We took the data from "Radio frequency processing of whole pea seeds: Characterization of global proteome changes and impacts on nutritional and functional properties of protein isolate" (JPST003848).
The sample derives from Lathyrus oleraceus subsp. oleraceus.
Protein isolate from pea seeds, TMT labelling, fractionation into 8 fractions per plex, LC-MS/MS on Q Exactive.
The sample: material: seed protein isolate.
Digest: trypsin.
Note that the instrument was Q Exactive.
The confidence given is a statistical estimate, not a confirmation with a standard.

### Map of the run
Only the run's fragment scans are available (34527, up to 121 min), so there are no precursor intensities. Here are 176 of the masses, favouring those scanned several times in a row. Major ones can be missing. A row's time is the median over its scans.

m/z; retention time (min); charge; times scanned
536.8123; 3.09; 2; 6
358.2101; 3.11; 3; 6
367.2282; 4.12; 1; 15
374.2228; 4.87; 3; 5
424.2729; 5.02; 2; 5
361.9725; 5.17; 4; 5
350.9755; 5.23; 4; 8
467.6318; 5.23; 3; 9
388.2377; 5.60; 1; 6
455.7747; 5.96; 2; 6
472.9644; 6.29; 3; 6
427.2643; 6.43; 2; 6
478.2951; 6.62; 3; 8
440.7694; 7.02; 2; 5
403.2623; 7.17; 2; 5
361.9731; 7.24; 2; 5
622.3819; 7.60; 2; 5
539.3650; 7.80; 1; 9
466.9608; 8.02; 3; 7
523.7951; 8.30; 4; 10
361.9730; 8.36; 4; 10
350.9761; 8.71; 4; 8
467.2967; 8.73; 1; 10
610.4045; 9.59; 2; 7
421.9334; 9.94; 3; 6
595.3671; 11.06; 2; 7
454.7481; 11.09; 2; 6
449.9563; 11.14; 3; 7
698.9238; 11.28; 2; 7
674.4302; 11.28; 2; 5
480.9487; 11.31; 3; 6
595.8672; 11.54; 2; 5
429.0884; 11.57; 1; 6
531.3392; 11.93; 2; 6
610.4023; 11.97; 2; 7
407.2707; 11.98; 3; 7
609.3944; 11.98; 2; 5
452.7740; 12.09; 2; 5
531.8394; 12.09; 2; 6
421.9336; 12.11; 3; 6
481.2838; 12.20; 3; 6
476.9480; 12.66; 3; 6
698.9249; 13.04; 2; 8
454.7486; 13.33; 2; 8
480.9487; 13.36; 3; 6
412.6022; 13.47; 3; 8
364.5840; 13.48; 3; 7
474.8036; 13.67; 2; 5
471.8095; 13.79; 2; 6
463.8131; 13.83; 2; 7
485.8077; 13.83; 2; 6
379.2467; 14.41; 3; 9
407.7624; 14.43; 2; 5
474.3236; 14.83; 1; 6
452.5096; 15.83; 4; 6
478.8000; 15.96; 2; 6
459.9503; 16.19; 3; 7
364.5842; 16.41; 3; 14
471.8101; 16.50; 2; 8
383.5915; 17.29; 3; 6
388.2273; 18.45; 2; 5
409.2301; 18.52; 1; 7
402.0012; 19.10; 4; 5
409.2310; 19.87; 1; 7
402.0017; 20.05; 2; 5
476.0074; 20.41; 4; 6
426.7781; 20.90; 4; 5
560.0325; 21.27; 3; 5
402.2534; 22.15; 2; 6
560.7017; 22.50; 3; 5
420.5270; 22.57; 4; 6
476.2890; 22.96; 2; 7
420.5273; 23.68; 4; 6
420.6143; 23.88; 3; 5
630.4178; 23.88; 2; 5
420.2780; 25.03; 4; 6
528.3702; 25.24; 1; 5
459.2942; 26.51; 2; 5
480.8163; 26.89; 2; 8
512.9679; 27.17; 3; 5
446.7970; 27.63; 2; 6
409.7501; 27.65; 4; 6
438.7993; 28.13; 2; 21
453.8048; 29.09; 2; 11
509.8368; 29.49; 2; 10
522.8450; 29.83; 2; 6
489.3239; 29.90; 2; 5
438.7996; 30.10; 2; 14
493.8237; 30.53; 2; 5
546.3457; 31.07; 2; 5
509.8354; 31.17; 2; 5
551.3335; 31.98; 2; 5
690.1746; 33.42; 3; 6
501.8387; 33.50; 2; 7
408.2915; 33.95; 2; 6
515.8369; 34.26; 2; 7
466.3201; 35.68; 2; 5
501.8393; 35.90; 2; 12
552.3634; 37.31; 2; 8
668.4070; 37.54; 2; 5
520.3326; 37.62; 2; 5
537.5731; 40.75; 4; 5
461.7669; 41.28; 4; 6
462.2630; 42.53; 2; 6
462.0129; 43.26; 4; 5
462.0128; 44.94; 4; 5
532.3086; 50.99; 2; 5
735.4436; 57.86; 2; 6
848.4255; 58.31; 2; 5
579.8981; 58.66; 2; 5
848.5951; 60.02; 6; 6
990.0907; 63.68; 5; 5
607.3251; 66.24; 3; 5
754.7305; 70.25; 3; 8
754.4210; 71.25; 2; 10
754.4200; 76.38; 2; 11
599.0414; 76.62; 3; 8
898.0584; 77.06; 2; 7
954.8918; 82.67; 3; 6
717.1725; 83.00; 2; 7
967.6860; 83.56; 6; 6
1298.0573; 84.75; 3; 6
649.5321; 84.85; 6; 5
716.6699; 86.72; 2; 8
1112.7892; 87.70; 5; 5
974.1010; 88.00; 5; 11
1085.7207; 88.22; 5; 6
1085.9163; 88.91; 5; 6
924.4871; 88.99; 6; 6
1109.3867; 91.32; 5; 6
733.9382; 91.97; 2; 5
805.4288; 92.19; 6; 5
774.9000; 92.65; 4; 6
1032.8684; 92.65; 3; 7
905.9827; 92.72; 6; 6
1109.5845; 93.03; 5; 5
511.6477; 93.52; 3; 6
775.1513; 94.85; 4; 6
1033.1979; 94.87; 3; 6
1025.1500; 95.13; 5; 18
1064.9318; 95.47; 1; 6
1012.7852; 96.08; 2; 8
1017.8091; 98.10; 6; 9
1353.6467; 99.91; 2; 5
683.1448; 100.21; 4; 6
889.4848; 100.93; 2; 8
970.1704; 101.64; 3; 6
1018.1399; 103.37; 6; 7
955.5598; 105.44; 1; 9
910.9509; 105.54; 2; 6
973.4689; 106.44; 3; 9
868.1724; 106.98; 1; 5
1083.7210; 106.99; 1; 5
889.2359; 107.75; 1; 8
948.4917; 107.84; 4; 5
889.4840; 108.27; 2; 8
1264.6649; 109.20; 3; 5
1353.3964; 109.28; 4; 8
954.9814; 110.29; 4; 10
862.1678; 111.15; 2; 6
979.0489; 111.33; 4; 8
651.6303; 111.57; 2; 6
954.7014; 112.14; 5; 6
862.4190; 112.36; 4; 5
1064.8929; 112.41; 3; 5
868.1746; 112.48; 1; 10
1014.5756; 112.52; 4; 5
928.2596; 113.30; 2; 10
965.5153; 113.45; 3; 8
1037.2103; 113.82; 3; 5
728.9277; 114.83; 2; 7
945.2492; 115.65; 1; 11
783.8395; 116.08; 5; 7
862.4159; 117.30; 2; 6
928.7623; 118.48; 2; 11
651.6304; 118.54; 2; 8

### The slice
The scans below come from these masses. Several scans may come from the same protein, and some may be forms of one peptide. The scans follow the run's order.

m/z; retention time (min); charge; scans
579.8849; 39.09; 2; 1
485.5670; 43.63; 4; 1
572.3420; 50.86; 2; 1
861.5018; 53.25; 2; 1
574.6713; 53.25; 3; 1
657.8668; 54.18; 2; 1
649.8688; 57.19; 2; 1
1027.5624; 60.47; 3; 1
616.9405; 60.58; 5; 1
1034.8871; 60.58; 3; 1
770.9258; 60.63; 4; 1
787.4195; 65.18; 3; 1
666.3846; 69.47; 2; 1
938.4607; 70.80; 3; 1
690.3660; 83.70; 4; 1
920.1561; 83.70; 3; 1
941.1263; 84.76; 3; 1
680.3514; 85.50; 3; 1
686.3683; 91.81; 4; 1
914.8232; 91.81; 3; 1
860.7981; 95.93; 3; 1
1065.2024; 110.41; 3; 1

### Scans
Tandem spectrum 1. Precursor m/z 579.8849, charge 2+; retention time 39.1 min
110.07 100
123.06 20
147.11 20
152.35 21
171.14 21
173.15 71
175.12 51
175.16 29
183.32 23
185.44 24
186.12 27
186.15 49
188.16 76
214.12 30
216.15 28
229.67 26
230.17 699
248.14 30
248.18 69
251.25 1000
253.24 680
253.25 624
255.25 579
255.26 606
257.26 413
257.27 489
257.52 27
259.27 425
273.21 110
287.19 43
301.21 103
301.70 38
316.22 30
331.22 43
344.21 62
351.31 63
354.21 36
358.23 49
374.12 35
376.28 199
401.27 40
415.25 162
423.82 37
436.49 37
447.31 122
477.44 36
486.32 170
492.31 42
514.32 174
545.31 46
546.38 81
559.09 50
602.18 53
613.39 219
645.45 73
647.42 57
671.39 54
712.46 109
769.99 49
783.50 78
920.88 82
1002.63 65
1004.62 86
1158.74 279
Best candidate: [TMT6plex]-ANVVVAK[TMT6plex]
Estimated probability: 99%
Protein: Pectinesterase (KIW84_034799, A0A9D4Y4D2)
Fragment assignments: 230.17 [cleaved tag], 273.21 [a_1], 301.21 [b_1], 376.28 [y_1], 415.25 [b_2], 447.31 [y_2], 486.32 [a_3], 514.32 [b_3], 546.38 [y_3], 613.39 [b_4], 645.45 [y_4], 712.46 [b_5], 783.50 [b_6]

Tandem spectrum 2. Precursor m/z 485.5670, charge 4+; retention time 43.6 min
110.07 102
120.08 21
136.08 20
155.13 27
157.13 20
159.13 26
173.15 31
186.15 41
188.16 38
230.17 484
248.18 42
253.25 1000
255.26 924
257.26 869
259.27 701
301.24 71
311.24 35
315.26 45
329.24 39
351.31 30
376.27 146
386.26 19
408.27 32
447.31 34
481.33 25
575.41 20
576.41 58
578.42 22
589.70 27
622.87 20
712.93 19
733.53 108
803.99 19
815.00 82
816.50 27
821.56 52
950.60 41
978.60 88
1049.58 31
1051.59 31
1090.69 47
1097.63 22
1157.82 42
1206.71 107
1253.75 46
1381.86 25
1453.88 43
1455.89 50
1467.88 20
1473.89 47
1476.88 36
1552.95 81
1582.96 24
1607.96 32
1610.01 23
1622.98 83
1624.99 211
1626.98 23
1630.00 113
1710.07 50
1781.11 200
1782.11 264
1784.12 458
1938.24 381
Best candidate: [TMT6plex]-VK[TMT6plex]YELDK[TMT6plex]K[TMT6plex]
Estimated probability: 90%
Protein: inorganic diphosphatase (KIW84_024585, A0A9D4YKK0)
Fragment assignments: 136.08 [immonium Y], 230.17 [cleaved tag], 301.24 [a_1], 329.24 [b_1], 376.27 [y_1], 481.33 [y_4(2+)], 733.53 [y_2], 821.56 [a_3], 950.60 [a_4], 978.60 [b_4], 1090.69 [y_5], 1206.71 [b_6], 1253.75 [y_6]

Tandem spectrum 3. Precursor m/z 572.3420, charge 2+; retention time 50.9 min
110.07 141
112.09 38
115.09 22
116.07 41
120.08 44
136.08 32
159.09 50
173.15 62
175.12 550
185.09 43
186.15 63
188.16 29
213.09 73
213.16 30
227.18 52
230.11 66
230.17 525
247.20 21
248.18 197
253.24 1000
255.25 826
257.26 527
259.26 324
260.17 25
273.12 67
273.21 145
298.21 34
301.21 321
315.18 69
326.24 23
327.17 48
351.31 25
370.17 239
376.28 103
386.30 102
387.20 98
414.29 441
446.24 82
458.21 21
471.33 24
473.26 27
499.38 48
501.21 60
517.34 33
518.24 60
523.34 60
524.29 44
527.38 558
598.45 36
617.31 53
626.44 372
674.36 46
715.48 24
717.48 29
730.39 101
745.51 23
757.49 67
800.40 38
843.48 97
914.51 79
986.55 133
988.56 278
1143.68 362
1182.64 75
Best candidate: [TMT6plex]-AIIVMPDR
Estimated probability: 99%
Protein: pyruvate decarboxylase (KIW84_034119, A0A9D4XXQ2)
Fragment assignments: 112.09 [immonium R-17], 175.12 [y_1], 230.17 [cleaved tag], 273.12 [y_2-17], 273.21 [a_1], 301.21 [b_1], 326.24 [IIV internal], 370.17 [y_3-17], 386.30 [a_2], 387.20 [y_3], 414.29 [b_2], 499.38 [a_3], 501.21 [y_4-17], 518.24 [y_4], 527.38 [b_3], 598.45 [a_4], 617.31 [y_5], 626.44 [b_4], 730.39 [y_6], 757.49 [b_5], 843.48 [y_7], 1143.68 [prec]

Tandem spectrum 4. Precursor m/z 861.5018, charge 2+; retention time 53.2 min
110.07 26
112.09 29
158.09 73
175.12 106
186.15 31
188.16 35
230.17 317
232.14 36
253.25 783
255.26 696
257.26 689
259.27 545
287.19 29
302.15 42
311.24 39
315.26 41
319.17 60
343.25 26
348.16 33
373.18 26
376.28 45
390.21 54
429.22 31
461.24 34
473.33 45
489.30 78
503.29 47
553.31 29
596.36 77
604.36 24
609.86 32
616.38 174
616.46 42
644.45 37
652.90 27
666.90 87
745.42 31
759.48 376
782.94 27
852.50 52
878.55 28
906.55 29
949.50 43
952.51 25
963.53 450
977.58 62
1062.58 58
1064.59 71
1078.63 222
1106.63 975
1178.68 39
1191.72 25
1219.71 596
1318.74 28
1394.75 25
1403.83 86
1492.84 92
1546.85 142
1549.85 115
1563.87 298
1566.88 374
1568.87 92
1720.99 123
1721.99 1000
Best candidate: [TMT6plex]-GK[TMT6plex]DFAELIASGR
Estimated probability: 99%
Protein: Uncharacterized protein (KIW84_057178, A0A9D5AMG1)
Fragment assignments: 112.09 [immonium R-17], 158.09 [y_1-17], 175.12 [y_1], 230.17 [cleaved tag], 232.14 [y_2], 287.19 [b_1], 302.15 [y_3-17], 319.17 [y_3], 348.16 [FAE internal], 373.18 [y_4-17], 390.21 [y_4], 461.24 [FAEL internal], 503.29 [y_5], 616.38 [y_6], 616.46 [a_2], 644.45 [b_2], 666.90 [b_8(2+)], 745.42 [y_7], 759.48 [b_3], 852.50 [prec-18(2+)], 878.55 [a_4], 906.55 [b_4], 963.53 [y_9], 977.58 [b_5], 1078.63 [a_6], 1106.63 [b_6], 1191.72 [a_7], 1219.71 [b_7], 1403.83 [b_9], 1721.99 [prec]

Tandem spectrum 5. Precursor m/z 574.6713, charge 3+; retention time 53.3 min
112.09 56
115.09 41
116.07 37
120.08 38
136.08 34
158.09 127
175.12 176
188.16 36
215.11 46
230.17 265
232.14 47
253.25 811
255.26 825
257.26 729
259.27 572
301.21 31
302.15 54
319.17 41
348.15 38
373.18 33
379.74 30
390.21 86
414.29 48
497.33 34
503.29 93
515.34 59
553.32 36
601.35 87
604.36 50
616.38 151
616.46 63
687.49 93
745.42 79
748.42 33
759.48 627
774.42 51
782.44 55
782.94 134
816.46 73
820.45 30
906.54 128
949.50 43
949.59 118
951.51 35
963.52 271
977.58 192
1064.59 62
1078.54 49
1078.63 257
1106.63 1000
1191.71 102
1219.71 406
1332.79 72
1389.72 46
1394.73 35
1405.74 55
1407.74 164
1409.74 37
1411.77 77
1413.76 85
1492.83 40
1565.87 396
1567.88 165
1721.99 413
The same neutral mass as scan 4, at another charge and at about the same time. Recurring here: that scan's y_1, y_2, y_3, y_4, y_5, y_6, y_7 and y_9.
Best candidate: [TMT6plex]-GK[TMT6plex]DFAELIASGR
Estimated probability: 99%
Protein: Uncharacterized protein (KIW84_057178, A0A9D5AMG1)
Fragment assignments: 112.09 [immonium R-17], 120.08 [immonium F], 158.09 [y_1-17], 175.12 [y_1], 215.11 [y_2-17], 230.17 [cleaved tag], 232.14 [y_2], 302.15 [y_3-17], 319.17 [y_3], 348.15 [FAE internal], 373.18 [y_4-17], 390.21 [y_4], 503.29 [y_5], 601.35 [b_7-18(2+)], 616.38 [y_6], 616.46 [a_2], 745.42 [y_7], 759.48 [b_3], 816.46 [y_8], 906.54 [b_4], 949.59 [a_5], 963.52 [y_9], 977.58 [b_5], 1078.63 [a_6], 1106.63 [b_6], 1191.71 [a_7], 1219.71 [b_7], 1332.79 [b_8], 1721.99 [prec]

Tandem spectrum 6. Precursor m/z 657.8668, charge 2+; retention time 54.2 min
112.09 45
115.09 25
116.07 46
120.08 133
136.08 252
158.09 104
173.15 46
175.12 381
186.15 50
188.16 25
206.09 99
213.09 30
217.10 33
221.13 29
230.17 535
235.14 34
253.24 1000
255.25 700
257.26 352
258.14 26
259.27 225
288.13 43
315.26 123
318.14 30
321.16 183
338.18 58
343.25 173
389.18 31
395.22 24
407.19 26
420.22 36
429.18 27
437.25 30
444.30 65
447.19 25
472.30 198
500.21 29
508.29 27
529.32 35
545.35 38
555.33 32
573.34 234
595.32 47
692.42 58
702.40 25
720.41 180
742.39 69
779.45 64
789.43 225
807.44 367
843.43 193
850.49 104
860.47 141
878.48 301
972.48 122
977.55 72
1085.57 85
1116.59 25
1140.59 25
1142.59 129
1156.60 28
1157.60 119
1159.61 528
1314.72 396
Best candidate: [TMT6plex]-LETFSAVYR
Estimated probability: 99%
Protein: a variant or close relative of 40S ribosomal protein S7 (KIW84_011020, A0A9D4YMG3)
Fragment assignments: 112.09 [immonium R-17], 120.08 [immonium F], 136.08 [immonium Y], 158.09 [y_1-17], 175.12 [y_1], 230.17 [cleaved tag], 258.14 [SAV internal], 315.26 [a_1], 321.16 [y_2-17], 338.18 [y_2], 343.25 [b_1], 407.19 [TFSA internal], 420.22 [y_3-17], 437.25 [y_3], 444.30 [a_2], 472.30 [b_2], 508.29 [y_4], 545.35 [a_3], 555.33 [b_3-18], 573.34 [b_3], 595.32 [y_5], 692.42 [a_4], 702.40 [b_4-18], 720.41 [b_4], 742.39 [y_6], 779.45 [a_5], 789.43 [b_5-18], 807.44 [b_5], 843.43 [y_7], 850.49 [a_6], 860.47 [b_6-18], 878.48 [b_6], 972.48 [y_8], 977.55 [b_7], 1314.72 [prec]

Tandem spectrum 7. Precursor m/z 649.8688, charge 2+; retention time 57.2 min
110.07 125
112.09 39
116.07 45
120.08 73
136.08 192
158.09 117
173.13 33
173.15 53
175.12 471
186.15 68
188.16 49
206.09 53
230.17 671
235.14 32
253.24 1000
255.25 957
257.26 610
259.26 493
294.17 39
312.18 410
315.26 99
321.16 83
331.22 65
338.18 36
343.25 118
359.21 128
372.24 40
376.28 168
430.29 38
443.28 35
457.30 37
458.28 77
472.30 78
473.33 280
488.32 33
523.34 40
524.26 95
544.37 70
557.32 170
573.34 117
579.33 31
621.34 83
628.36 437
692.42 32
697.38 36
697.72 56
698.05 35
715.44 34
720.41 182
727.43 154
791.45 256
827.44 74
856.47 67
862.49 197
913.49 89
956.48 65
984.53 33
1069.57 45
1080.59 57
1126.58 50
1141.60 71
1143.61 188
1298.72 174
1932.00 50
Best candidate: [TMT6plex]-LETFAAVYR
Estimated probability: 99%
Protein: 40S ribosomal protein S7 (KIW84_011020, A0A9D4YMG3)
Fragment assignments: 112.09 [immonium R-17], 120.08 [immonium F], 136.08 [immonium Y], 158.09 [y_1-17], 175.12 [y_1], 230.17 [cleaved tag], 315.26 [a_1], 321.16 [y_2-17], 338.18 [y_2], 343.25 [b_1], 472.30 [b_2], 573.34 [b_3], 579.33 [y_5], 692.42 [a_4], 720.41 [b_4], 791.45 [b_5], 827.44 [y_7], 862.49 [b_6], 956.48 [y_8], 1298.72 [prec]

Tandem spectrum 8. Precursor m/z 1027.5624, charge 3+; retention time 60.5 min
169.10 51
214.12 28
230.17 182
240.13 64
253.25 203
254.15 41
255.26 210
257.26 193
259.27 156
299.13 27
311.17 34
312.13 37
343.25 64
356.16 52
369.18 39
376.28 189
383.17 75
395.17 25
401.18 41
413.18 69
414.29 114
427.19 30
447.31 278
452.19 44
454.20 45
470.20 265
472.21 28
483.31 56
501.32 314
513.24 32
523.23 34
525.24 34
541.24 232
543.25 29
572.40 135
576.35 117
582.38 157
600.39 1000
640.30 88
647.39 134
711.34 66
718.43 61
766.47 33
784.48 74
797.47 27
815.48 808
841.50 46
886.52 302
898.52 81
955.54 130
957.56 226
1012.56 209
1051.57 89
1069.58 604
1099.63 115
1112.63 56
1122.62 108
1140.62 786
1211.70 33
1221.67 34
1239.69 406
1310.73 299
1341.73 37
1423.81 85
Best candidate: [TMT6plex]-LASVPSGGGGGAVALSAASGGGAAAAAPAAEAK[TMT6plex]
Estimated probability: 99%
Protein: Uncharacterized protein (KIW84_057178, A0A9D5AMG1)
Fragment assignments: 169.10 [AP internal], 214.12 [AAA internal], 230.17 [cleaved tag], 240.13 [AAP internal], 299.13 [PSGG internal], 311.17 [AAAP internal], 343.25 [b_1], 356.16 [PSGGG internal], 369.18 [PAAE internal], 376.28 [y_1], 413.18 [PSGGGG internal], 414.29 [b_2], 447.31 [y_2], 483.31 [b_3-18], 501.32 [b_3], 572.40 [a_4], 576.35 [y_3], 582.38 [b_4-18], 600.39 [b_4], 647.39 [y_4], 718.43 [y_5], 766.47 [b_6-18], 784.48 [b_6], 797.47 [y_6-18], 815.48 [y_6], 841.50 [b_7], 886.52 [y_7], 898.52 [b_8], 955.54 [b_9], 957.56 [y_8], 1012.56 [b_10], 1051.57 [b_11-18], 1069.58 [b_11], 1099.63 [y_10], 1112.63 [a_12], 1122.62 [b_12-18], 1140.62 [b_12], 1211.70 [a_13], 1221.67 [b_13-18], 1239.69 [b_13], 1310.73 [b_14], 1341.73 [y_14], 1423.81 [b_15]

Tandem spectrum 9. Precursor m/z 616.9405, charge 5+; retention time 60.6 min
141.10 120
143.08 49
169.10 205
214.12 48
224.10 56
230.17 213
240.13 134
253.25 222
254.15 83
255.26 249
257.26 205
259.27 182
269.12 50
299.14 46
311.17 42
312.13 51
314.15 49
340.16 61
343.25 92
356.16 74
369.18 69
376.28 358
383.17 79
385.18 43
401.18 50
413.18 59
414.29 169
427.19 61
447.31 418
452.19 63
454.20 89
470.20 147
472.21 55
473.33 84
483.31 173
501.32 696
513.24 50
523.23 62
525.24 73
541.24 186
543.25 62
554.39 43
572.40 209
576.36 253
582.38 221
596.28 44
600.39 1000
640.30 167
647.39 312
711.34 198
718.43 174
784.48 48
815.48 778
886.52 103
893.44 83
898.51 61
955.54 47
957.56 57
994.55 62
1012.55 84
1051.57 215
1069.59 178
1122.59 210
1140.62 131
Same neutral mass as scan 8, in a different charge state and at about the same time. The peaks in common include scan 8's y_1, y_2, y_3, y_4, y_5, y_6, y_7 and y_8.
Best candidate: [TMT6plex]-LASVPSGGGGGAVALSAASGGGAAAAAPAAEAK[TMT6plex]
Estimated probability: 99%
Protein: Uncharacterized protein (KIW84_057178, A0A9D5AMG1)
Fragment assignments: 141.10 [AP-28 internal], 143.08 [AA internal], 169.10 [AP internal], 214.12 [AAA internal], 230.17 [cleaved tag], 240.13 [AAP internal], 299.14 [PSGG internal], 311.17 [AAAP internal], 343.25 [b_1], 356.16 [PSGGG internal], 369.18 [PAAE internal], 376.28 [y_1], 413.18 [PSGGGG internal], 414.29 [b_2], 447.31 [y_2], 473.33 [a_3], 483.31 [b_3-18], 501.32 [b_3], 572.40 [a_4], 576.36 [y_3], 582.38 [b_4-18], 600.39 [b_4], 647.39 [y_4], 718.43 [y_5], 784.48 [b_6], 815.48 [y_6], 886.52 [y_7], 898.51 [b_8], 955.54 [b_9], 957.56 [y_8], 994.55 [b_10-18], 1051.57 [b_11-18], 1069.59 [b_11], 1140.62 [b_12]

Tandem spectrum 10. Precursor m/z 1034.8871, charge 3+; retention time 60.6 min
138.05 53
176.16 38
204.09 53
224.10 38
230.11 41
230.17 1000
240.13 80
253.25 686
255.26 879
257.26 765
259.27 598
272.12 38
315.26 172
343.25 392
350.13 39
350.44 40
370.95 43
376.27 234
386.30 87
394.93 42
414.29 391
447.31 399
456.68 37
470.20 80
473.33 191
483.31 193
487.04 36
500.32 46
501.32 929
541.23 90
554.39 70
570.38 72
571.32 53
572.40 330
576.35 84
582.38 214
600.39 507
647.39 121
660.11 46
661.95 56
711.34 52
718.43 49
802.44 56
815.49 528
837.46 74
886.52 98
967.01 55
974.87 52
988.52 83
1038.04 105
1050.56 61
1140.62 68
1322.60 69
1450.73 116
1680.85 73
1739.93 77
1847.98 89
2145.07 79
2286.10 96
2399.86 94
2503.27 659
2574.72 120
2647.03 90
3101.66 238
Best candidate: none found

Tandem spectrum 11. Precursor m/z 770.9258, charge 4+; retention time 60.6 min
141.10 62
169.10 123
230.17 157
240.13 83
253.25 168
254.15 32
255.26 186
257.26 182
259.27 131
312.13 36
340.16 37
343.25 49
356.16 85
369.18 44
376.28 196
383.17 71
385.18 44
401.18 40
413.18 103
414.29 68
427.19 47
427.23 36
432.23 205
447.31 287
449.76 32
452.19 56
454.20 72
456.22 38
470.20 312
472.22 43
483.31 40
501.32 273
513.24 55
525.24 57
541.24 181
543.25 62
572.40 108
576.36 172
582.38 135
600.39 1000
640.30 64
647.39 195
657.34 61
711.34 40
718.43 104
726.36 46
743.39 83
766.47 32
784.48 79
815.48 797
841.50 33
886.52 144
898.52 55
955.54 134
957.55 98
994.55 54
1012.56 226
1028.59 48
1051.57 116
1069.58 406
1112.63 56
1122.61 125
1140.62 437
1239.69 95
Same neutral mass as scan 9, in a different charge state and at about the same time. The peaks in common include that scan's y_1, y_2, y_3, y_4, y_5, y_6, y_7 and y_8.
Best candidate: [TMT6plex]-LASVPSGGGGGAVALSAASGGGAAAAAPAAEAK[TMT6plex]
Estimated probability: 99%
Protein: Uncharacterized protein (KIW84_057178, A0A9D5AMG1)
Fragment assignments: 141.10 [AP-28 internal], 169.10 [AP internal], 230.17 [cleaved tag], 240.13 [AAP internal], 343.25 [b_1], 356.16 [PSGGG internal], 369.18 [PAAE internal], 376.28 [y_1], 413.18 [PSGGGG internal], 414.29 [b_2], 447.31 [y_2], 483.31 [b_3-18], 501.32 [b_3], 572.40 [a_4], 576.36 [y_3], 582.38 [b_4-18], 600.39 [b_4], 647.39 [y_4], 718.43 [y_5], 766.47 [b_6-18], 784.48 [b_6], 815.48 [y_6], 841.50 [b_7], 886.52 [y_7], 898.52 [b_8], 955.54 [b_9], 957.55 [y_8], 994.55 [b_10-18], 1012.56 [b_10], 1028.59 [y_9], 1051.57 [b_11-18], 1069.58 [b_11], 1112.63 [a_12], 1122.61 [b_12-18], 1140.62 [b_12], 1239.69 [b_13]

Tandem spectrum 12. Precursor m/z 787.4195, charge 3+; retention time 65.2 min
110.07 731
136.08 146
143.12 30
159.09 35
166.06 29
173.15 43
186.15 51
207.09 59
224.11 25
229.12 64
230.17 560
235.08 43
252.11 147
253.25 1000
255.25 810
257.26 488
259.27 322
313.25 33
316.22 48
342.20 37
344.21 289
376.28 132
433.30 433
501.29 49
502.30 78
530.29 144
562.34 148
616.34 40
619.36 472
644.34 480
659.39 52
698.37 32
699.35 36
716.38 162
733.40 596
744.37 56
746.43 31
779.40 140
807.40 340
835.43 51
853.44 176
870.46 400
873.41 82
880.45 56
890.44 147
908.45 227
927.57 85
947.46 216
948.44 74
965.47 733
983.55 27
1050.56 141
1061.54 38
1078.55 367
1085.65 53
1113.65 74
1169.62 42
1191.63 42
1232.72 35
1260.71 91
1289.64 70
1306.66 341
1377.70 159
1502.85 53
Best candidate: [TMT6plex]-NWNYTGLIDAIHNGEGK[TMT6plex]
Estimated probability: 99%
Protein: pyruvate decarboxylase (KIW84_034119, A0A9D4XXQ2)
Fragment assignments: 110.07 [immonium H], 136.08 [immonium Y], 159.09 [immonium W], 224.11 [HN-28 internal], 229.12 [ID internal], 230.17 [cleaved tag], 252.11 [HN internal], 316.22 [a_1], 342.20 [LID internal], 344.21 [b_1], 376.28 [y_1], 433.30 [y_2], 502.30 [a_2], 530.29 [b_2], 562.34 [y_3], 616.34 [a_3], 619.36 [y_4], 644.34 [b_3], 716.38 [y_5-17], 733.40 [y_5], 779.40 [a_4], 807.40 [b_4], 853.44 [y_6-17], 870.46 [y_6], 880.45 [a_5], 890.44 [b_5-18], 908.45 [b_5], 947.46 [b_6-18], 948.44 [b_6-17], 965.47 [b_6], 983.55 [y_7], 1050.56 [a_7], 1061.54 [b_7-17], 1078.55 [b_7], 1169.62 [y_9], 1191.63 [b_8], 1289.64 [b_9-17], 1306.66 [b_9], 1377.70 [b_10]
Further peaks fit a co-eluting peptide: [TMT6plex]-NK[TMT6plex]PEWFLEISPEGK[TMT6plex] (3+, m/z 787.79): 659.39 [y_4], 746.43 [y_5], 927.57 [b_4], 1113.65 [b_5], 1260.71 [b_6], 1502.85 [b_8]

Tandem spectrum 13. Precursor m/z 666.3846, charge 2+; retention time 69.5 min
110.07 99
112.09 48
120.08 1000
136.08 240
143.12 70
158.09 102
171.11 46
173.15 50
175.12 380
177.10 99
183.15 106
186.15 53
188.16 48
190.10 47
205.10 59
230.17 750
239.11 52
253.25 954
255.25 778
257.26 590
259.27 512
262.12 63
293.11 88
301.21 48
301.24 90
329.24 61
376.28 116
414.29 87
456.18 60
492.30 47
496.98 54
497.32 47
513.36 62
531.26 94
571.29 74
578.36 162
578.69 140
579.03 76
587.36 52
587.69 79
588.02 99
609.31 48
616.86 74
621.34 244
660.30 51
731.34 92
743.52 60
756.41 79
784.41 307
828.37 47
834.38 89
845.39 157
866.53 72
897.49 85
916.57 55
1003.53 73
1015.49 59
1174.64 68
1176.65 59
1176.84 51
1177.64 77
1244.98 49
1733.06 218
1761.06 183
Best candidate: [TMT6plex]-VYEYILFR
Estimated probability: 98%
Protein: Protein decapping 5 (KIW84_064876, A0A9D4WBF2)
Fragment assignments: 112.09 [immonium R-17], 120.08 [immonium F], 136.08 [immonium Y], 158.09 [y_1-17], 175.12 [y_1], 230.17 [cleaved tag], 301.24 [a_1], 329.24 [b_1], 456.18 [YEY internal], 492.30 [b_2], 621.34 [b_3], 756.41 [a_4], 784.41 [b_4], 897.49 [b_5], 1003.53 [y_7]

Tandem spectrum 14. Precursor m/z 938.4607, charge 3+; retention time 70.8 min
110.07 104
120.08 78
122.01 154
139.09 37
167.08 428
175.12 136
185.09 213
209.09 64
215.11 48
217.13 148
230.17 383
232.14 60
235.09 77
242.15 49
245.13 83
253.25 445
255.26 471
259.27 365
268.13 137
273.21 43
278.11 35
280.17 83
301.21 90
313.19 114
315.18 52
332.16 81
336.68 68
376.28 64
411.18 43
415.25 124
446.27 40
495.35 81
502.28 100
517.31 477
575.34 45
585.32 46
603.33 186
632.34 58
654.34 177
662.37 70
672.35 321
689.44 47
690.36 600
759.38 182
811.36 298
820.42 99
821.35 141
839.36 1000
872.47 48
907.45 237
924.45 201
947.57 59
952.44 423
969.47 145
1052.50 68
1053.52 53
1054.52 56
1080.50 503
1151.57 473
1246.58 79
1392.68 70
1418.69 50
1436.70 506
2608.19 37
Best candidate: [+229.1629]-ANSTSC[+45.9877]IQPSIPSTPFSSTDATLGR
Estimated probability: 90%
Protein: pyruvate decarboxylase (KIW84_034119, A0A9D4XXQ2)
Fragment assignments: 120.08 [immonium F], 167.08 [PS-18 internal], 175.12 [y_1], 185.09 [PS internal], 215.11 [y_2-17], 217.13 [PF-28 internal], 230.17 [cleaved tag], 232.14 [y_2], 242.15 [IQ internal], 245.13 [PF internal], 273.21 [a_1], 301.21 [b_1], 332.16 [PFS internal], 415.25 [b_2], 446.27 [y_4], 502.28 [b_3], 517.31 [y_5], 575.34 [a_4], 585.32 [b_4-18], 603.33 [b_4], 632.34 [y_6], 662.37 [a_5], 672.35 [b_5-18], 690.36 [b_5], 811.36 [a_6], 820.42 [y_8], 821.35 [b_6-18], 839.36 [b_6], 907.45 [y_9], 924.45 [a_7], 952.44 [b_7], 1054.52 [y_10], 1080.50 [b_8], 1151.57 [y_11], 1246.58 [b_10-18], 1418.69 [y_14-18], 1436.70 [y_14]

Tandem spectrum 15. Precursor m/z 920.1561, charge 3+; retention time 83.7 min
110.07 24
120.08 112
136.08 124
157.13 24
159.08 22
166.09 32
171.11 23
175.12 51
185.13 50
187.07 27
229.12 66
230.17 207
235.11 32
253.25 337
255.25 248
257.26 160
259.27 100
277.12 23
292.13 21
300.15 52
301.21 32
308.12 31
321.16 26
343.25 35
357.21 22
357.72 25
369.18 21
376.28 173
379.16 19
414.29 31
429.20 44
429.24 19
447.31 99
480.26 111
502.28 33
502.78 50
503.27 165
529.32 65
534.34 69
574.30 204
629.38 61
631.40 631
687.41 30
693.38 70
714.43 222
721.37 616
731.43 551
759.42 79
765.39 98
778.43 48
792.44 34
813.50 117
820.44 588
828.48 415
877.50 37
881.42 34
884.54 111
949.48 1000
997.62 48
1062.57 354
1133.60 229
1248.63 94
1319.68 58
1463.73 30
Best candidate: [TMT6plex]-ASDAFVELADASGYALAVM[Oxidation]PSAK[TMT6plex]
Estimated probability: 99%
Protein: pyruvate decarboxylase (KIW84_034119, A0A9D4XXQ2)
Fragment assignments: 120.08 [immonium F], 136.08 [immonium Y], 157.13 [LA-28 internal], 159.08 [AS internal], 171.11 [AV internal], 185.13 [LA internal], 187.07 [DA internal], 229.12 [VE internal], 230.17 [cleaved tag], 235.11 [YA internal], 292.13 [GYA internal], 300.15 [LAD internal], 301.21 [b_1], 308.12 [SGY internal], 376.28 [y_1], 379.16 [ASGY internal], 429.20 [ELAD internal], 447.31 [y_2], 503.27 [b_3], 534.34 [y_3], 574.30 [b_4], 631.40 [y_4], 693.38 [a_5], 714.43 [y_5-64], 721.37 [b_5], 778.43 [y_5], 792.44 [a_6], 813.50 [y_6-64], 820.44 [b_6], 877.50 [y_6], 884.54 [y_7-64], 949.48 [b_7], 997.62 [y_8-64], 1062.57 [b_8], 1133.60 [b_9], 1248.63 [b_10], 1319.68 [b_11], 1463.73 [b_13]

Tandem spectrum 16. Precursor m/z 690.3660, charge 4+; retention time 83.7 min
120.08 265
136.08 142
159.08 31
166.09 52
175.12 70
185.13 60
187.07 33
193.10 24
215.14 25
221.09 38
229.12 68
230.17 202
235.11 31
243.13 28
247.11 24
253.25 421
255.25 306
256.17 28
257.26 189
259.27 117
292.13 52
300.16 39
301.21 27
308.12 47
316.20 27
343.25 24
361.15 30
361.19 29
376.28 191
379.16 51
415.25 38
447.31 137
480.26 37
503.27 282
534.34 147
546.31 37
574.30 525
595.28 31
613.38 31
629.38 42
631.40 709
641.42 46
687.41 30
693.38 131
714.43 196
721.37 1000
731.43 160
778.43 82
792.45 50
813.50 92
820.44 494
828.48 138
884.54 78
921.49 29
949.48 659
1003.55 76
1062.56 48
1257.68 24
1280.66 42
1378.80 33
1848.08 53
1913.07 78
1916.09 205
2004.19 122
Same neutral mass as scan 15, at another charge and at about the same time. Shared peaks include that scan's b_5, b_6, b_7, y_1, y_2, y_3, y_4 and y_5.
Best candidate: [TMT6plex]-ASDAFVELADASGYALAVM[Oxidation]PSAK[TMT6plex]
Estimated probability: 99%
Protein: pyruvate decarboxylase (KIW84_034119, A0A9D4XXQ2)
Fragment assignments: 120.08 [immonium F], 136.08 [immonium Y], 159.08 [AS internal], 185.13 [LA internal], 187.07 [DA internal], 193.10 [GY-28 internal], 215.14 [EL-28 internal], 221.09 [GY internal], 229.12 [VE internal], 230.17 [cleaved tag], 235.11 [YA internal], 243.13 [EL internal], 247.11 [VM[Oxidation] internal], 256.17 [ALA internal], 292.13 [GYA internal], 300.16 [LAD internal], 301.21 [b_1], 308.12 [SGY internal], 316.20 [y_4(2+)], 376.28 [y_1], 379.16 [ASGY internal], 447.31 [y_2], 503.27 [b_3], 534.34 [y_3], 546.31 [a_4], 574.30 [b_4], 613.38 [y_4-18], 631.40 [y_4], 693.38 [a_5], 714.43 [y_5-64], 721.37 [b_5], 778.43 [y_5], 813.50 [y_6-64], 820.44 [b_6], 884.54 [y_7-64], 921.49 [a_7], 949.48 [b_7]

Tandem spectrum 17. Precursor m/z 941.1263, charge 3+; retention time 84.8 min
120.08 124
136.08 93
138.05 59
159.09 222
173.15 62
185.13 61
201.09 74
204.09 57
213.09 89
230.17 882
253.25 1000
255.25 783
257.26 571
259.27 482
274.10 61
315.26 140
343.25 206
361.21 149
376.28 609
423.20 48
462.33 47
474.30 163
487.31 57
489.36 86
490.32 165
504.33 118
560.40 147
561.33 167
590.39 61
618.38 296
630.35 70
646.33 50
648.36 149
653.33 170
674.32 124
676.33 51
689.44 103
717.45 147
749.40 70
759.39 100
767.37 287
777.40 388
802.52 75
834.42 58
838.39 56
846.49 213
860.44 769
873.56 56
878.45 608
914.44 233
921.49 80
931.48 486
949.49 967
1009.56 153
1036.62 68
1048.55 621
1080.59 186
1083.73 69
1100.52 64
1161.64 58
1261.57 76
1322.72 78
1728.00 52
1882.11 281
Best candidate: [+229.1629]-MLSSETAVIAETGDSWFNC[+45.9877]QK[+229.1629]
Estimated probability: 90%
Protein: pyruvate decarboxylase (KIW84_034119, A0A9D4XXQ2)
Fragment assignments: 120.08 [immonium F], 159.09 [immonium W], 185.13 [IA internal], 201.09 [AE internal], 230.17 [cleaved tag], 274.10 [TGD internal], 361.21 [b_1], 376.28 [y_1], 474.30 [b_2], 487.31 [y_2-17], 504.33 [y_2], 561.33 [b_3], 630.35 [b_4-18], 648.36 [b_4], 653.33 [y_3], 749.40 [a_5], 759.39 [b_5-18], 767.37 [y_4], 777.40 [b_5], 860.44 [b_6-18], 878.45 [b_6], 914.44 [y_5], 921.49 [a_7], 931.48 [b_7-18], 949.49 [b_7], 1048.55 [b_8], 1100.52 [y_6], 1161.64 [b_9]

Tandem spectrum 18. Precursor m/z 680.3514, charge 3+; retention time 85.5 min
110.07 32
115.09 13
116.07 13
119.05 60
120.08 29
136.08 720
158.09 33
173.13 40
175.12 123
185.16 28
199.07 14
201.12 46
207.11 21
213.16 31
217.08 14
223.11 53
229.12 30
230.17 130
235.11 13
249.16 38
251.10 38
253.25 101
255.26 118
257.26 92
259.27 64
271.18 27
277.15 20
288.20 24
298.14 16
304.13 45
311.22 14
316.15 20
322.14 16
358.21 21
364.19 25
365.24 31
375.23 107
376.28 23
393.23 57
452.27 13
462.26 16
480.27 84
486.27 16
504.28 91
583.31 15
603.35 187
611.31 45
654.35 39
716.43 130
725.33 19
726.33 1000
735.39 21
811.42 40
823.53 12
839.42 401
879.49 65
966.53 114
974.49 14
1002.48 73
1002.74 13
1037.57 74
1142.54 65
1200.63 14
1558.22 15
Best candidate: [TMT6plex]-YSMDLYASYIVESLR
Estimated probability: 99%
Protein: inorganic diphosphatase (KIW84_024585, A0A9D4YKK0)
Fragment assignments: 136.08 [immonium Y], 158.09 [y_1-17], 173.13 [SL-28 internal], 175.12 [y_1], 185.16 [IV-28 internal], 199.07 [ES-18 internal], 201.12 [SL internal], 207.11 [YA-28 internal], 213.16 [IV internal], 217.08 [ES internal], 223.11 [SY-28 internal], 229.12 [DL internal], 230.17 [cleaved tag], 235.11 [YA internal], 249.16 [LY-28 internal], 251.10 [SY internal], 271.18 [y_2-17], 277.15 [LY internal], 288.20 [y_2], 298.14 [VES-18 internal], 304.13 [YAS-18 internal], 316.15 [VES internal], 322.14 [YAS internal], 358.21 [y_3-17], 364.19 [SYI internal], 365.24 [a_1], 375.23 [y_3], 393.23 [b_1], 452.27 [a_2], 462.26 [b_2-18], 480.27 [b_2], 486.27 [y_4-18], 504.28 [y_4], 583.31 [a_3], 603.35 [y_5], 611.31 [b_3], 716.43 [y_6], 726.33 [b_4], 811.42 [a_5], 839.42 [b_5], 879.49 [y_7], 966.53 [y_8], 974.49 [a_6], 1002.48 [b_6], 1037.57 [y_9], 1142.54 [b_8-18], 1200.63 [y_10]

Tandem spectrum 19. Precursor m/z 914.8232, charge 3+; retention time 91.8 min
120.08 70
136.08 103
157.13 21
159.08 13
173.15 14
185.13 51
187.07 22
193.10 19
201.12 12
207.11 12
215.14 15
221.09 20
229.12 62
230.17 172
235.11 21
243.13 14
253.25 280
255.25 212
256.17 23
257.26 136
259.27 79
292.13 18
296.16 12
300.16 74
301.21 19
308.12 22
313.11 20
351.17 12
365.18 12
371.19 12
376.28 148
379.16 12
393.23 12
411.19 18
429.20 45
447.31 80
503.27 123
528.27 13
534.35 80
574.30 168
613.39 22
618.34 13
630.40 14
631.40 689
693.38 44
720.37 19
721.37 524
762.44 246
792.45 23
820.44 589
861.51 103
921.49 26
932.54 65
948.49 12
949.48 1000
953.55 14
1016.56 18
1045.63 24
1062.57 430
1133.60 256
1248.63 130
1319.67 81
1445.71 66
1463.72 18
Relative to scan 16, this peptide measures about 15.99 Da lighter. Recurring here: scan 16's b_4, b_5, b_6, b_7, y_1, y_2, y_3 and y_4. Moved by the same mass: that scan's y_5 to 762.44.
Best candidate: [TMT6plex]-ASDAFVELADASGYALAVMPSAK[TMT6plex]
Estimated probability: 99%
Protein: pyruvate decarboxylase (KIW84_034119, A0A9D4XXQ2)
Fragment assignments: 120.08 [immonium F], 136.08 [immonium Y], 157.13 [LA-28 internal], 159.08 [AS internal], 185.13 [LA internal], 187.07 [DA internal], 193.10 [GY-28 internal], 201.12 [VE-28 internal], 207.11 [YA-28 internal], 215.14 [EL-28 internal], 221.09 [GY internal], 229.12 [VE internal], 230.17 [cleaved tag], 235.11 [YA internal], 243.13 [EL internal], 256.17 [ALA internal], 292.13 [GYA internal], 300.16 [LAD internal], 301.21 [b_1], 308.12 [SGY internal], 371.19 [LADA internal], 376.28 [y_1], 379.16 [ASGY internal], 429.20 [ELAD internal], 447.31 [y_2], 503.27 [b_3], 534.35 [y_3], 574.30 [b_4], 613.39 [y_4-18], 631.40 [y_4], 693.38 [a_5], 721.37 [b_5], 762.44 [y_5], 792.45 [a_6], 820.44 [b_6], 861.51 [y_6], 921.49 [a_7], 932.54 [y_7], 949.48 [b_7], 1045.63 [y_8], 1062.57 [b_8], 1133.60 [b_9], 1248.63 [b_10], 1319.67 [b_11], 1445.71 [b_13-18], 1463.72 [b_13]

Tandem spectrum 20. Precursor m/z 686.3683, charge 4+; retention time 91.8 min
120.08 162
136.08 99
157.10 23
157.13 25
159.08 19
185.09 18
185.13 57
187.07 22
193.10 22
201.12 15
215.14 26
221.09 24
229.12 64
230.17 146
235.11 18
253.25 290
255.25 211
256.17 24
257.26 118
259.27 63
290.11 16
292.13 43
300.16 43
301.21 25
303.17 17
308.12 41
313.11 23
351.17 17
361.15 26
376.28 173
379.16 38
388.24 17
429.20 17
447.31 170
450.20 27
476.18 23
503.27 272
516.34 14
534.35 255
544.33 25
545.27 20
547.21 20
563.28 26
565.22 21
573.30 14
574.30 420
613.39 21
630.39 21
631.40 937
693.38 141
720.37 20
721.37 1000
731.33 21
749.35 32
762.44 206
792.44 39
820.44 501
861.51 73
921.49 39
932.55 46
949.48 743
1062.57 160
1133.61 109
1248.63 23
Same neutral mass as scan 19, at another charge and at about the same time. The peaks in common include scan 19's b_10, y_1, y_2, y_3, y_4, y_5, y_6 and y_7.
Best candidate: [TMT6plex]-ASDAFVELADASGYALAVMPSAK[TMT6plex]
Estimated probability: 99%
Protein: pyruvate decarboxylase (KIW84_034119, A0A9D4XXQ2)
Fragment assignments: 120.08 [immonium F], 136.08 [immonium Y], 157.10 [PS-28 internal], 157.13 [LA-28 internal], 159.08 [AS internal], 185.09 [PS internal], 185.13 [LA internal], 187.07 [DA internal], 193.10 [GY-28 internal], 201.12 [VE-28 internal], 221.09 [GY internal], 229.12 [VE internal], 230.17 [cleaved tag], 235.11 [YA internal], 256.17 [ALA internal], 290.11 [SGY-18 internal], 292.13 [GYA internal], 300.16 [LAD internal], 301.21 [b_1], 308.12 [SGY internal], 376.28 [y_1], 379.16 [ASGY internal], 388.24 [b_2], 429.20 [ELAD internal], 447.31 [y_2], 503.27 [b_3], 516.34 [y_3-18], 534.35 [y_3], 574.30 [b_4], 613.39 [y_4-18], 631.40 [y_4], 693.38 [a_5], 721.37 [b_5], 762.44 [y_5], 792.44 [a_6], 820.44 [b_6], 861.51 [y_6], 921.49 [a_7], 932.55 [y_7], 949.48 [b_7], 1062.57 [b_8], 1133.61 [b_9], 1248.63 [b_10]

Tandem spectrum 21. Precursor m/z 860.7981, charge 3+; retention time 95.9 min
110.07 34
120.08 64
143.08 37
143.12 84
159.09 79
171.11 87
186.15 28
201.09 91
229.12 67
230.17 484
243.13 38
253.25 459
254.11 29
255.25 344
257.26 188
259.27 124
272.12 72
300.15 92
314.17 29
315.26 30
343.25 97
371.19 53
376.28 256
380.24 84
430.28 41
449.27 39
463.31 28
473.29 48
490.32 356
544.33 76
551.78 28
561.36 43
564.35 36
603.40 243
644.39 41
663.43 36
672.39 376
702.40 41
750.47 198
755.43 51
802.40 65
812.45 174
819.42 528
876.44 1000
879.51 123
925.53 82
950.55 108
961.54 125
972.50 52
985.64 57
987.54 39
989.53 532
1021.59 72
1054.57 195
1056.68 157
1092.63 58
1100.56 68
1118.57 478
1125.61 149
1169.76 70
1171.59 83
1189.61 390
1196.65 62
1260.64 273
Best candidate: [TMT6plex]-LSNQM[Oxidation]GLEAAVEAAAEFLNK[TMT6plex]
Estimated probability: 99%
Protein: pyruvate decarboxylase (KIW84_034119, A0A9D4XXQ2)
Fragment assignments: 120.08 [immonium F], 143.08 [AA internal], 143.12 [GL-28 internal], 171.11 [GL internal], 201.09 [EA internal], 229.12 [VE internal], 230.17 [cleaved tag], 243.13 [LE internal], 254.11 [EAA-18 internal], 272.12 [EAA internal], 300.15 [GLE internal], 314.17 [LEA internal], 315.26 [a_1], 343.25 [b_1], 371.19 [GLEA internal], 376.28 [y_1], 430.28 [b_2], 473.29 [y_2-17], 490.32 [y_2], 544.33 [b_3], 603.40 [y_3], 644.39 [a_4], 672.39 [b_4], 750.47 [y_4], 755.43 [b_5-64], 802.40 [b_5-17], 812.45 [b_6-64], 819.42 [b_5], 876.44 [b_6], 879.51 [y_5], 925.53 [b_7-64], 950.55 [y_6], 961.54 [a_7], 972.50 [b_7-17], 989.53 [b_7], 1021.59 [y_7], 1054.57 [b_8-64], 1092.63 [y_8], 1100.56 [b_8-18], 1118.57 [b_8], 1125.61 [b_9-64], 1171.59 [b_9-18], 1189.61 [b_9], 1196.65 [b_10-64], 1260.64 [b_10]

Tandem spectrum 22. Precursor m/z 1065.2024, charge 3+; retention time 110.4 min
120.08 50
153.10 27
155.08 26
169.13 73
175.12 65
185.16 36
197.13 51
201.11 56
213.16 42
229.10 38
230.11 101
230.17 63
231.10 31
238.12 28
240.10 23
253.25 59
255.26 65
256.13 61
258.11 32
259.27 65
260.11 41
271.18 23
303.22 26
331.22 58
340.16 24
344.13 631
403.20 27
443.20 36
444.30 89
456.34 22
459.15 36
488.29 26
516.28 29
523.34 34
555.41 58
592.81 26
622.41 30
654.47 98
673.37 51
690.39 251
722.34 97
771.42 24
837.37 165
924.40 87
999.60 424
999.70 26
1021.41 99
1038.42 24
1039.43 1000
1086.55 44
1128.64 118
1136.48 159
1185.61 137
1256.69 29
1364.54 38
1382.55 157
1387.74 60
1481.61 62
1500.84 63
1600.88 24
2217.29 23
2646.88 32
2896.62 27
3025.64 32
Best candidate: [+229.1629]-TIC[+45.9877]EDSDPMDVLVLMQEPVLPGTFLR
Estimated probability: 90%
Protein: inorganic diphosphatase (KIW84_024585, A0A9D4YKK0)
Fragment assignments: 120.08 [immonium F], 155.08 [PG internal], 169.13 [PV-28 internal], 175.12 [y_1], 185.16 [VL-28 internal], 197.13 [PV internal], 201.11 [PM-28 internal], 213.16 [VL internal], 229.10 [PM internal], 230.11 [QE-28 internal], 230.17 [cleaved tag], 238.12 [PGT-18 internal], 240.10 [QE-18 internal], 256.13 [PGT internal], 258.11 [QE internal], 260.11 [MQ internal], 271.18 [y_2-17], 303.22 [a_1], 331.22 [b_1], 344.13 [DPM internal], 403.20 [PGTF internal], 443.20 [PMDV internal], 444.30 [b_2], 459.15 [DPMD internal], 516.28 [PGTFL internal], 673.37 [y_6-17], 690.39 [y_6], 722.34 [b_4], 837.37 [b_5], 924.40 [b_6], 999.60 [y_9], 1021.41 [b_7-18], 1039.43 [b_7], 1128.64 [y_10], 1136.48 [b_8], 1256.69 [y_11], 1364.54 [b_10-18], 1382.55 [b_10], 1387.74 [y_12], 1481.61 [b_11], 1500.84 [y_13]

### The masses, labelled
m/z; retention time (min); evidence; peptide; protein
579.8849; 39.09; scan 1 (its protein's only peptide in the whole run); [TMT6plex]-ANVVVAK[TMT6plex]; Pectinesterase (A0A9D4Y4D2) (rests on one peptide)
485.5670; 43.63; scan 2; [TMT6plex]-VK[TMT6plex]YELDK[TMT6plex]K[TMT6plex]; inorganic diphosphatase (A0A9D4YKK0)
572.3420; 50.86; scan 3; [TMT6plex]-AIIVMPDR; pyruvate decarboxylase (A0A9D4XXQ2)
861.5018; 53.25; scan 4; [TMT6plex]-GK[TMT6plex]DFAELIASGR; Uncharacterized protein (A0A9D5AMG1)
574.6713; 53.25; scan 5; [TMT6plex]-GK[TMT6plex]DFAELIASGR; Uncharacterized protein (A0A9D5AMG1)
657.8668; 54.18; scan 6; [TMT6plex]-LETFSAVYR; a variant or close relative of 40S ribosomal protein S7 (A0A9D4YMG3)
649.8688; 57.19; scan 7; [TMT6plex]-LETFAAVYR; 40S ribosomal protein S7 (A0A9D4YMG3)
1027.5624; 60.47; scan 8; [TMT6plex]-LASVPSGGGGGAVALSAASGGGAAAAAPAAEAK[TMT6plex]; Uncharacterized protein (A0A9D5AMG1)
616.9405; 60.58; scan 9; [TMT6plex]-LASVPSGGGGGAVALSAASGGGAAAAAPAAEAK[TMT6plex]; Uncharacterized protein (A0A9D5AMG1)
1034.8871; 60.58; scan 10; no label; -
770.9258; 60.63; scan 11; [TMT6plex]-LASVPSGGGGGAVALSAASGGGAAAAAPAAEAK[TMT6plex]; Uncharacterized protein (A0A9D5AMG1)
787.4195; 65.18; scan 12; [TMT6plex]-NWNYTGLIDAIHNGEGK[TMT6plex]; pyruvate decarboxylase (A0A9D4XXQ2)
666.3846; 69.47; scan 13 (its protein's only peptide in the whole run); [TMT6plex]-VYEYILFR; Protein decapping 5 (A0A9D4WBF2) (rests on one peptide)
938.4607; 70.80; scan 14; [+229.1629]-ANSTSC[+45.9877]IQPSIPSTPFSSTDATLGR; pyruvate decarboxylase (A0A9D4XXQ2)
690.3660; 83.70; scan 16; [TMT6plex]-ASDAFVELADASGYALAVM[Oxidation]PSAK[TMT6plex]; pyruvate decarboxylase (A0A9D4XXQ2)
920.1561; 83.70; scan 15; [TMT6plex]-ASDAFVELADASGYALAVM[Oxidation]PSAK[TMT6plex]; pyruvate decarboxylase (A0A9D4XXQ2)
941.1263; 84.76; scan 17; [+229.1629]-MLSSETAVIAETGDSWFNC[+45.9877]QK[+229.1629]; pyruvate decarboxylase (A0A9D4XXQ2)
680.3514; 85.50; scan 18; [TMT6plex]-YSMDLYASYIVESLR; inorganic diphosphatase (A0A9D4YKK0)
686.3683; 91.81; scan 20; [TMT6plex]-ASDAFVELADASGYALAVMPSAK[TMT6plex]; pyruvate decarboxylase (A0A9D4XXQ2)
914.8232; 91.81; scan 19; [TMT6plex]-ASDAFVELADASGYALAVMPSAK[TMT6plex]; pyruvate decarboxylase (A0A9D4XXQ2)
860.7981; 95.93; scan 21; [TMT6plex]-LSNQM[Oxidation]GLEAAVEAAAEFLNK[TMT6plex]; pyruvate decarboxylase (A0A9D4XXQ2)
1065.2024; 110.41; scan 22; [+229.1629]-TIC[+45.9877]EDSDPMDVLVLMQEPVLPGTFLR; inorganic diphosphatase (A0A9D4YKK0)

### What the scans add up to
- Scans 2, 18 and 22: 3 peptides of inorganic diphosphatase (KIW84_024585, A0A9D4YKK0). These scans cover residues 62-69, 95-120 and 198-212 of its 213 residues.
- Scans 3, 12, 14, 15, 16, 17, 19, 20 and 21: 6 peptides of pyruvate decarboxylase (KIW84_034119, A0A9D4XXQ2). These scans cover residues 24-48, 232-251, 268-290, 347-354, 420-440 and 529-545 of its 606 residues.
- Scans 4, 5, 8, 9 and 11: 2 peptides of Uncharacterized protein (KIW84_057178, A0A9D5AMG1). These scans cover residues 48-59 and 62-94 of its 115 residues.
- Scans 6 and 7: 2 peptides of 40S ribosomal protein S7 (KIW84_011020, A0A9D4YMG3) or of its close relatives.